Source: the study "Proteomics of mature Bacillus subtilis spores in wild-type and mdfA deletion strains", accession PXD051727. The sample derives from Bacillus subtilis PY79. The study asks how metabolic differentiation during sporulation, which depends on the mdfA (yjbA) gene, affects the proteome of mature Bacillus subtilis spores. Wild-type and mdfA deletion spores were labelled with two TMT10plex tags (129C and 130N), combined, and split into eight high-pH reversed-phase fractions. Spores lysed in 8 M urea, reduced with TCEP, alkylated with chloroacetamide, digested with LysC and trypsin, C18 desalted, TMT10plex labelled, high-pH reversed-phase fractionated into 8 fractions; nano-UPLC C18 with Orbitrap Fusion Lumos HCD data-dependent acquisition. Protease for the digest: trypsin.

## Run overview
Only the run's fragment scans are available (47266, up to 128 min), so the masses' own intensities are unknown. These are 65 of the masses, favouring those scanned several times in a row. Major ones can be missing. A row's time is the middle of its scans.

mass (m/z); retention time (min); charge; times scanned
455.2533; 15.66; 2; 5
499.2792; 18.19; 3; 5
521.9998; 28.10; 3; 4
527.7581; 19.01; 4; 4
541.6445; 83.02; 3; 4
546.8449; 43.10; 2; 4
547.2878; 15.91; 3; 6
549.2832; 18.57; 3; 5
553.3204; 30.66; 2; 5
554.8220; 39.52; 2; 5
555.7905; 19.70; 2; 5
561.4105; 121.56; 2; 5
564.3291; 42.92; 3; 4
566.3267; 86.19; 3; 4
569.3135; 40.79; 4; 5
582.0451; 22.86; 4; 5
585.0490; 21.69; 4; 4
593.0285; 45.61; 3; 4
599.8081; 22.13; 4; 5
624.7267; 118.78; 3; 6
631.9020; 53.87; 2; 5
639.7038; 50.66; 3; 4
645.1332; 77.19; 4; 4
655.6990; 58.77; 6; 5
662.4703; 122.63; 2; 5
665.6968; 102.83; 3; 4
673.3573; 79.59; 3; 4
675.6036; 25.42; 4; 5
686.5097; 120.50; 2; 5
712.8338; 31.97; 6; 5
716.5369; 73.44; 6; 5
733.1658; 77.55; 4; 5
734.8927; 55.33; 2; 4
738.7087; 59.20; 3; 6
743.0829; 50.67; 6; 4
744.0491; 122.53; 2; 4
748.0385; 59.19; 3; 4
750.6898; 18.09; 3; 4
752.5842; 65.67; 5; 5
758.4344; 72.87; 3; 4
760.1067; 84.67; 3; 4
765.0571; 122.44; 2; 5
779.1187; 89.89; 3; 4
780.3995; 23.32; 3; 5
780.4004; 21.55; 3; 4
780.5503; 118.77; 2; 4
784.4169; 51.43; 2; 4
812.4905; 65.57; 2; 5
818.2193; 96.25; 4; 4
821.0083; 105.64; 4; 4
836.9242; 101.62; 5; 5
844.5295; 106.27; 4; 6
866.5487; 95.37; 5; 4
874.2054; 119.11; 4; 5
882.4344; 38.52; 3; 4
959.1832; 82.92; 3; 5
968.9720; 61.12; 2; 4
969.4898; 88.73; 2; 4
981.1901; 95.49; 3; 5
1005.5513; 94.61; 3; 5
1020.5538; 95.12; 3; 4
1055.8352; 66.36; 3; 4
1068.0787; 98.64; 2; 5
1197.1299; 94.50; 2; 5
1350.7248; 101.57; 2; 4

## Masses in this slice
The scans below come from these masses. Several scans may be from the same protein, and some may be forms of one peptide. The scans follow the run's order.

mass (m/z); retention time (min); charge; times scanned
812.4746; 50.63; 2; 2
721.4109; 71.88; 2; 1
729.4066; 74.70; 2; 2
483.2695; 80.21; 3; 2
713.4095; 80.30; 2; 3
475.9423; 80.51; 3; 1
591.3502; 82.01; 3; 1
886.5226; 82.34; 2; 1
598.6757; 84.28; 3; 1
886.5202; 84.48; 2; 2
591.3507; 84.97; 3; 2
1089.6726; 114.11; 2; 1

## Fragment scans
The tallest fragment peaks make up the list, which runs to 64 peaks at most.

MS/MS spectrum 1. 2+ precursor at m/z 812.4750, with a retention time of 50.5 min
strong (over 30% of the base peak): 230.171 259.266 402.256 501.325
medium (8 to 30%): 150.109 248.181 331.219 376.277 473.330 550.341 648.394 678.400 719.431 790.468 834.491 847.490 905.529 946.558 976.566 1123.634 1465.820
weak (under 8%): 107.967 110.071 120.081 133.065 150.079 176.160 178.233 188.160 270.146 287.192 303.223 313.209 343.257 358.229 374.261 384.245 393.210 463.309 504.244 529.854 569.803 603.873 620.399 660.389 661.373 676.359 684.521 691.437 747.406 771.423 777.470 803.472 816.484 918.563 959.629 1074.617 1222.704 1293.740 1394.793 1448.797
Identified fragments:
376.277,y1 +K[TMT6plex]
463.309,y2 +S
550.341,y3 +S
678.400,y4 +Q
777.470,y5 +V
834.491,y6 +G
905.529,y7 +A
976.566,y8 +A
1123.634,y9 +F
1222.704,y10 +V
1293.740,y11 +A
331.219,b1 +[TMT6plex]-T
402.256,b2 +A
501.325,b3 +V
648.394,b4 +F
719.431,b5 +A
790.468,b6 +A
847.490,b7 +G
946.558,b8 +V
1074.617,b9 +Q
660.389,y4-H2O
661.373,y4-NH3
816.484,y6-H2O
384.245,b2-H2O
303.223,a1
374.261,a2
473.330,a3
620.399,a4
691.437,a5
918.563,a8
803.472,precursor-H2O++
120.081,imm(F)
230.171,tag ion
Top hit: [TMT6plex]-TAVFAAGVQSSK[TMT6plex] 99%
From: RNA-binding protein KhpA (khpA, O31738)

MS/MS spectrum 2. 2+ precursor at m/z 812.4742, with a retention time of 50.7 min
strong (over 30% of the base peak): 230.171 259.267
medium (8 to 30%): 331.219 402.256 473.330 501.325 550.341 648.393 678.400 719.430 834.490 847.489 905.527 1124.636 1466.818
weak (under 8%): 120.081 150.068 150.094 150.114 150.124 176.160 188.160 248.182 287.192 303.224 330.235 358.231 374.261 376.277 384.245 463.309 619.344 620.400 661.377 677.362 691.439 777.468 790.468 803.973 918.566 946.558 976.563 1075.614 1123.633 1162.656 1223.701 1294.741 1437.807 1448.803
Same precursor as scan 1 and at about the same time. Shared peaks include scan 1's y2, y3, y4, y5, y6, y7, y8 and y9.
Identified fragments:
376.277,y1 +K[TMT6plex]
463.309,y2 +S
550.341,y3 +S
678.400,y4 +Q
777.468,y5 +V
834.490,y6 +G
905.527,y7 +A
976.563,y8 +A
1123.633,y9 +F
331.219,b1 +[TMT6plex]-T
402.256,b2 +A
501.325,b3 +V
648.393,b4 +F
719.430,b5 +A
790.468,b6 +A
847.489,b7 +G
946.558,b8 +V
661.377,y4-NH3
384.245,b2-H2O
303.224,a1
374.261,a2
473.330,a3
620.400,a4
691.439,a5
918.566,a8
803.973,precursor-NH3++
120.081,imm(F)
230.171,tag ion
1124.636,y9 isotope
Top hit: [TMT6plex]-TAVFAAGVQSSK[TMT6plex] 99%
From: RNA-binding protein KhpA (khpA, O31738)

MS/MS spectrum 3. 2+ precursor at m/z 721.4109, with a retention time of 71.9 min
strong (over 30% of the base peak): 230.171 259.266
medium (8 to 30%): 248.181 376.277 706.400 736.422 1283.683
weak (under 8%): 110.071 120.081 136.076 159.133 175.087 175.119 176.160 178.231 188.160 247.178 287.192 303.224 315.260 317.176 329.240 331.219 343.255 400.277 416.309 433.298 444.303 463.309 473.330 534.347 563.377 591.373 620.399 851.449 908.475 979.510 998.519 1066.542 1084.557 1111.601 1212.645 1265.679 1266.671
Identified fragments:
376.277,y1 +K[TMT6plex]
463.309,y2 +S
534.347,y3 +A
736.422,y4 +W[Oxidation]
851.449,y5 +D
998.519,y6 +F
1111.601,y7 +L
331.219,b1 +[TMT6plex]-T
444.303,b2 +L
591.373,b3 +F
706.400,b4 +D
908.475,b5 +W[Oxidation]
979.510,b6 +A
1066.542,b7 +S
303.224,a1
416.309,a2
563.377,a3
120.081,imm(F)
230.171,tag ion
Top hit: [TMT6plex]-TLFDW[Oxidation]ASK[TMT6plex] 90%
From: Putative NAD(P)H nitroreductase YfkO (yfkO, O34475)

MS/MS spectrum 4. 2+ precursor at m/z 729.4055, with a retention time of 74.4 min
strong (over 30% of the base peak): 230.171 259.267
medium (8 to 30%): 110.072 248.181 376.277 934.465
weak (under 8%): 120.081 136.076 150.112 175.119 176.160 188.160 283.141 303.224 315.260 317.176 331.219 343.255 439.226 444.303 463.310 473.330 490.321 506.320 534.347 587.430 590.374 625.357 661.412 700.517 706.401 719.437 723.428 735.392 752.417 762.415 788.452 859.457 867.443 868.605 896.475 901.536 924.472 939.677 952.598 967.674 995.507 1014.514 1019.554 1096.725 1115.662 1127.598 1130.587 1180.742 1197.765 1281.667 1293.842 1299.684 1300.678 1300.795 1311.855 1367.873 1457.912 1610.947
Against scan 3, this peptide measures about 15.99 Da heavier. Shared peaks include scan 3's b1, b2, b4, y1, y2 and y3. Moved by the same mass: scan 3's b5 to 924.472, b6 to 995.507, y4 to 752.417, y5 to 867.443, y6 to 1014.514.
Identified fragments:
376.277,y1 +K[TMT6plex]
463.310,y2 +S
534.347,y3 +A
752.417,y4 +W[Dioxidation]
867.443,y5 +D
1014.514,y6 +F
1127.598,y7 +L
331.219,b1 +[TMT6plex]-T
444.303,b2 +L
706.401,b4 +FD
924.472,b5 +W[Dioxidation]
995.507,b6 +A
735.392,y4-NH3
303.224,a1
896.475,a5
120.081,imm(F)
230.171,tag ion
Top hit: [TMT6plex]-TLFDW[Dioxidation]ASK[TMT6plex] 90%
From: Putative NAD(P)H nitroreductase YfkO (yfkO, O34475)

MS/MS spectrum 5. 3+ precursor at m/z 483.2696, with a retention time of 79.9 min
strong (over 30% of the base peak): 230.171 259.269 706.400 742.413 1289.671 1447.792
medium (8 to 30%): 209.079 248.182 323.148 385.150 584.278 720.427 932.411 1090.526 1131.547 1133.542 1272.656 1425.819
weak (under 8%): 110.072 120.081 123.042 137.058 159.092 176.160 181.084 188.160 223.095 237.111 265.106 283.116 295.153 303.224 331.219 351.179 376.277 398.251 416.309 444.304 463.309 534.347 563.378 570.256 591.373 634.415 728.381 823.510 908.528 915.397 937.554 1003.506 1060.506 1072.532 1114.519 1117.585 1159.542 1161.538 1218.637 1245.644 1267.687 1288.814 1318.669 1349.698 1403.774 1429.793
Identified fragments:
376.277,y1 +K[TMT6plex]
463.309,y2 +S
534.347,y3 +A
720.427,y4 +W
1117.585,y7 +LFD[Cation:Na]
331.219,b1 +[TMT6plex]-T
444.304,b2 +L
591.373,b3 +F
728.381,b4 +D[Cation:Na]
1072.532,b7 +WAS
303.224,a1
416.309,a2
563.378,a3
120.081,imm(F)
159.092,imm(W)
230.171,tag ion
Top hit: [TMT6plex]-TLFDWASK[TMT6plex], carrying a sodium ion in place of a proton (+21.982 Da) at an undetermined site 40%
From: Putative NAD(P)H nitroreductase YfkO (yfkO, O34475), if the peptide is right

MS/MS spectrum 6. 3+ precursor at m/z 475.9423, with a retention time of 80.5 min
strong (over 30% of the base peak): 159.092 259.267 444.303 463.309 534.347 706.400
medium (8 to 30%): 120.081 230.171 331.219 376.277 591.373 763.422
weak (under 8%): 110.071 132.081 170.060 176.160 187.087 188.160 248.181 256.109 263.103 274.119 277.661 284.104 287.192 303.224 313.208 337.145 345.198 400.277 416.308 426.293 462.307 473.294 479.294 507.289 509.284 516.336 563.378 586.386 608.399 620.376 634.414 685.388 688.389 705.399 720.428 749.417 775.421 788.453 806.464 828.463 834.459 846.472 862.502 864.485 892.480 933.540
Against scan 3, this peptide measures about 16.00 Da lighter. Recurring here: that scan's b1, b2, b3, b4, y1, y2 and y3. Moved by the same mass: scan 3's b5 to 892.480, y4 to 720.428.
Identified fragments:
376.277,y1 +K[TMT6plex]
463.309,y2 +S
534.347,y3 +A
720.428,y4 +W
331.219,b1 +[TMT6plex]-T
444.303,b2 +L
591.373,b3 +F
706.400,b4 +D
892.480,b5 +W
516.336,y3-H2O
426.293,b2-H2O
688.389,b4-H2O
303.224,a1
416.308,a2
563.378,a3
864.485,a5
263.103,internal FD
120.081,imm(F)
159.092,imm(W)
230.171,tag ion
Top hit: [TMT6plex]-TLFDWASK[TMT6plex] 99%
From: Putative NAD(P)H nitroreductase YfkO (yfkO, O34475)

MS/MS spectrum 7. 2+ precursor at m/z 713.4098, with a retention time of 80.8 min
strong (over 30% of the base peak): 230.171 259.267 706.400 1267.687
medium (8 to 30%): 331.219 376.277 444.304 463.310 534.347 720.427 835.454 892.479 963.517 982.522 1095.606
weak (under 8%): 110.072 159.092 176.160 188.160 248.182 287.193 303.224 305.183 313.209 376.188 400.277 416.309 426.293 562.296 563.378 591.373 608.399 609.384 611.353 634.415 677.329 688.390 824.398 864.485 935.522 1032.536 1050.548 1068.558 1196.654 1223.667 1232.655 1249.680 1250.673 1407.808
Same neutral mass as scan 6, in a different charge state and at about the same time. Recurring here: scan 6's b2, b3, b4, b5, y1, y2, y3 and y4.
Identified fragments:
376.277,y1 +K[TMT6plex]
463.310,y2 +S
534.347,y3 +A
720.427,y4 +W
835.454,y5 +D
982.522,y6 +F
1095.606,y7 +L
331.219,b1 +[TMT6plex]-T
444.304,b2 +L
591.373,b3 +F
706.400,b4 +D
892.479,b5 +W
963.517,b6 +A
1050.548,b7 +S
426.293,b2-H2O
688.390,b4-H2O
1032.536,b7-H2O
303.224,a1
416.309,a2
563.378,a3
864.485,a5
935.522,a6
376.188,internal LFD
159.092,imm(W)
230.171,tag ion
Top hit: [TMT6plex]-TLFDWASK[TMT6plex] 99%
From: Putative NAD(P)H nitroreductase YfkO (yfkO, O34475)

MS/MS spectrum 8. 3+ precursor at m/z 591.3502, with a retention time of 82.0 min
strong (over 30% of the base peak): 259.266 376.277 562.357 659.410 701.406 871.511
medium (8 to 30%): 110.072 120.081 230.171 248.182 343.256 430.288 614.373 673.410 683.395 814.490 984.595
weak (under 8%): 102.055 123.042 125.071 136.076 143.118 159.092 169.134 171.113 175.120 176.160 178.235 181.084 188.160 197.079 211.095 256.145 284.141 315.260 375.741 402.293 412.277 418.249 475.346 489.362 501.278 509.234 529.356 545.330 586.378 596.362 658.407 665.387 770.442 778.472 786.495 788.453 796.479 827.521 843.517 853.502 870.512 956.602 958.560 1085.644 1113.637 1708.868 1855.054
Identified fragments:
376.277,y1 +K[TMT6plex]
562.357,y2 +W
659.410,y3 +P
788.453,y4 +E
958.560,y6 +GL
343.256,b1 +[TMT6plex]-L
430.288,b2 +S
614.373,b4 +PS
701.406,b5 +S
814.490,b6 +L
871.511,b7 +G
984.595,b8 +L
1113.637,b9 +E
545.330,y2-NH3
770.442,y4-H2O
412.277,b2-H2O
596.362,b4-H2O
683.395,b5-H2O
796.479,b6-H2O
853.502,b7-H2O
315.260,a1
402.293,a2
586.378,a4
673.410,a5
786.495,a6
843.517,a7
956.602,a8
1085.644,a9
143.118,internal LG-CO
171.113,internal LG
256.145,internal PW-CO
284.141,internal PW
102.055,imm(E)
159.092,imm(W)
230.171,tag ion
Top hit: [TMT6plex]-LSPSSLGLEPWK[TMT6plex] 99%
From: Putative NAD(P)H nitroreductase YfkO (yfkO, O34475)

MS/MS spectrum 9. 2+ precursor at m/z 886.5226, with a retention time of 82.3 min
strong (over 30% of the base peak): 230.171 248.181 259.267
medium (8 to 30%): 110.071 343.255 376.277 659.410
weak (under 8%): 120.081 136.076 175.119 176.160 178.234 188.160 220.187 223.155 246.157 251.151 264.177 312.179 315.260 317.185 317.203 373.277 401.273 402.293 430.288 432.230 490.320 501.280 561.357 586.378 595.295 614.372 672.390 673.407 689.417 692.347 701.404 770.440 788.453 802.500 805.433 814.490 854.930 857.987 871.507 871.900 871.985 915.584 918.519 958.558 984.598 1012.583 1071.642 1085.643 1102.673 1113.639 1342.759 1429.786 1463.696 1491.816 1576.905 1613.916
The same neutral mass as scan 8, at another charge and at about the same time. The peaks in common include scan 8's b6, b7, b8, b9, y1, y3, y4 and y6.
Identified fragments:
376.277,y1 +K[TMT6plex]
659.410,y3 +PW
788.453,y4 +E
958.558,y6 +GL
1071.642,y7 +L
1342.759,y10 +PSS
1429.786,y11 +S
343.255,b1 +[TMT6plex]-L
430.288,b2 +S
614.372,b4 +PS
701.404,b5 +S
814.490,b6 +L
871.507,b7 +G
984.598,b8 +L
1113.639,b9 +E
770.440,y4-H2O
315.260,a1
402.293,a2
586.378,a4
673.407,a5
1085.643,a9
230.171,tag ion
Top hit: [TMT6plex]-LSPSSLGLEPWK[TMT6plex] 99%
From: Putative NAD(P)H nitroreductase YfkO (yfkO, O34475)

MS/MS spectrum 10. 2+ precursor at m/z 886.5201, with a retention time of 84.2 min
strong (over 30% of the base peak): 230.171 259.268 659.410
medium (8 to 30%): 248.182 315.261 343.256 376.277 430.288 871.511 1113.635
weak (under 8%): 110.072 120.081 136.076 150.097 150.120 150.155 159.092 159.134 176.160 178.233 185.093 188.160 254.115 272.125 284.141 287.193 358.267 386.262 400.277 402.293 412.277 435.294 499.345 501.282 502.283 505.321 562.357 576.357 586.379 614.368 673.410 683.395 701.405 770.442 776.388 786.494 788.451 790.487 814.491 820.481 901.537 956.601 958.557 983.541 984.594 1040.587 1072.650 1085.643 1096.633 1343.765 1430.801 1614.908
Same neutral mass as scan 8, at another charge, but 2 min later. Shared peaks include scan 8's b7, b8, b9, y1, y2, y3, y4 and y6.
Identified fragments:
376.277,y1 +K[TMT6plex]
562.357,y2 +W
659.410,y3 +P
788.451,y4 +E
901.537,y5 +L
958.557,y6 +G
343.256,b1 +[TMT6plex]-L
430.288,b2 +S
614.368,b4 +PS
701.405,b5 +S
814.491,b6 +L
871.511,b7 +G
984.594,b8 +L
1113.635,b9 +E
358.267,y1-H2O
770.442,y4-H2O
412.277,b2-H2O
683.395,b5-H2O
315.261,a1
402.293,a2
499.345,a3
586.379,a4
673.410,a5
786.494,a6
956.601,a8
1085.643,a9
185.093,internal SP
254.115,internal SPS-H2O
272.125,internal SPS
284.141,internal PW
159.092,imm(W)
230.171,tag ion
Top hit: [TMT6plex]-LSPSSLGLEPWK[TMT6plex] 99%
From: Putative NAD(P)H nitroreductase YfkO (yfkO, O34475)

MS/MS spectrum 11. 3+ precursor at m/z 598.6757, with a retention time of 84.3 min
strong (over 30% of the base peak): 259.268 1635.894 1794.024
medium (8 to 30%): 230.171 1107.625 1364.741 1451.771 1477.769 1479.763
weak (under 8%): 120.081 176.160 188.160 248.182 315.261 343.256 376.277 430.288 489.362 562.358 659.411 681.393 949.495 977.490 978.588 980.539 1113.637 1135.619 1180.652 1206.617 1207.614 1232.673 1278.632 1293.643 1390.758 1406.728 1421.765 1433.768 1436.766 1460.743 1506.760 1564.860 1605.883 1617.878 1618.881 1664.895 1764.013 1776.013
Against scan 9, the neutral mass is about 21.97 Da heavier. Shared peaks include that scan's b1, b2, y1 and y3. Moved by the same mass: that scan's b9 to 1135.619, y6 to 980.539, y10 to 1364.741, y11 to 1451.771.
Identified fragments:
376.277,y1 +K[TMT6plex]
562.358,y2 +W
659.411,y3 +P
980.539,y6 +GLE[Cation:Na]
1180.652,y8 +SL
1364.741,y10 +PS
1451.771,y11 +S
343.256,b1 +[TMT6plex]-L
430.288,b2 +S
1135.619,b9
1232.673,b10 +P
1433.768,y11-H2O
315.261,a1
1107.625,a9
1794.024,precursor
230.171,tag ion
Top hit: [TMT6plex]-LSPSSLGLEPWK[TMT6plex] with a sodium ion in place of a proton (+21.982 Da) (unlocalised) 90%
From: Putative NAD(P)H nitroreductase YfkO (yfkO, O34475)

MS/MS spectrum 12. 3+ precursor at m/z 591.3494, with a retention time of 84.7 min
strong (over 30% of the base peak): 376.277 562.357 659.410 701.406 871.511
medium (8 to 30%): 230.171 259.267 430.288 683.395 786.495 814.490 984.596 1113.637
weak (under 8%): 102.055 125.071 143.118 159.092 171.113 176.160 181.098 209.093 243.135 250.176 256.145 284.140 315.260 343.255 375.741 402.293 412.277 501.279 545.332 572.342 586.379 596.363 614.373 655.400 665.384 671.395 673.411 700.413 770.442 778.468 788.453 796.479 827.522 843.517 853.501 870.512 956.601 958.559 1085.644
Same neutral mass as scan 10, in a different charge state and at about the same time. Recurring here: scan 10's b7, b8, b9, y1, y2, y3, y4 and y6.
Identified fragments:
376.277,y1 +K[TMT6plex]
562.357,y2 +W
659.410,y3 +P
788.453,y4 +E
958.559,y6 +GL
343.255,b1 +[TMT6plex]-L
430.288,b2 +S
614.373,b4 +PS
701.406,b5 +S
814.490,b6 +L
871.511,b7 +G
984.596,b8 +L
1113.637,b9 +E
545.332,y2-NH3
770.442,y4-H2O
412.277,b2-H2O
596.363,b4-H2O
683.395,b5-H2O
796.479,b6-H2O
853.501,b7-H2O
315.260,a1
402.293,a2
586.379,a4
673.411,a5
786.495,a6
843.517,a7
956.601,a8
1085.644,a9
143.118,internal LG-CO
171.113,internal LG
243.135,internal LE
256.145,internal PW-CO
284.140,internal PW
102.055,imm(E)
159.092,imm(W)
230.171,tag ion
Top hit: [TMT6plex]-LSPSSLGLEPWK[TMT6plex] 99%
From: Putative NAD(P)H nitroreductase YfkO (yfkO, O34475)

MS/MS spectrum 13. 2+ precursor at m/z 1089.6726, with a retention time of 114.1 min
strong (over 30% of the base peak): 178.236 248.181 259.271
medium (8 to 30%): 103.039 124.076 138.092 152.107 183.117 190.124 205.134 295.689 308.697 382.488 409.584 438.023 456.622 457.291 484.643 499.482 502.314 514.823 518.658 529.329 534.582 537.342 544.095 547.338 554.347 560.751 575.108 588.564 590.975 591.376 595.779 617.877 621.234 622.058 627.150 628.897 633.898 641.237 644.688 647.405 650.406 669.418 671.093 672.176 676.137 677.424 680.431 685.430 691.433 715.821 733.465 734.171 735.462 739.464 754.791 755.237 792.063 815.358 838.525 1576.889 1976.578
Identified fragments: none
Top hit: no confident match

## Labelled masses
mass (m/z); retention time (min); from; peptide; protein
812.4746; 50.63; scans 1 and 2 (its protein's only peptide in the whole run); [TMT6plex]-TAVFAAGVQSSK[TMT6plex]; khpA (rests on one peptide)
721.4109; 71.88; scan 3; [TMT6plex]-TLFDW[Oxidation]ASK[TMT6plex]; yfkO
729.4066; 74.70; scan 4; [TMT6plex]-TLFDW[Dioxidation]ASK[TMT6plex]; yfkO
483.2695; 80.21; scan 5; [TMT6plex]-TLFDWASK[TMT6plex] with a sodium ion in place of a proton (+21.982 Da); the site is not settled (only a guess); yfkO, if the peptide is right
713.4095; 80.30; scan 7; [TMT6plex]-TLFDWASK[TMT6plex]; yfkO
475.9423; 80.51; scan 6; [TMT6plex]-TLFDWASK[TMT6plex]; yfkO
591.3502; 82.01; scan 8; [TMT6plex]-LSPSSLGLEPWK[TMT6plex]; yfkO
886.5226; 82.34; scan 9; [TMT6plex]-LSPSSLGLEPWK[TMT6plex]; yfkO
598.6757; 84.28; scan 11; [TMT6plex]-LSPSSLGLEPWK[TMT6plex] + a sodium ion in place of a proton (+21.982 Da) (site open); yfkO
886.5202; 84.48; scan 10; [TMT6plex]-LSPSSLGLEPWK[TMT6plex]; yfkO
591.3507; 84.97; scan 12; [TMT6plex]-LSPSSLGLEPWK[TMT6plex]; yfkO
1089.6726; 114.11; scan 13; unassigned; -

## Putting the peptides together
- Scans 3, 4, 6, 7, 8, 9, 10, 11 and 12: 2 peptides of Putative NAD(P)H nitroreductase YfkO (yfkO, O34475). These scans cover residues 41-52 and 138-145 of its 221 residues. Scan 5 may belong here too.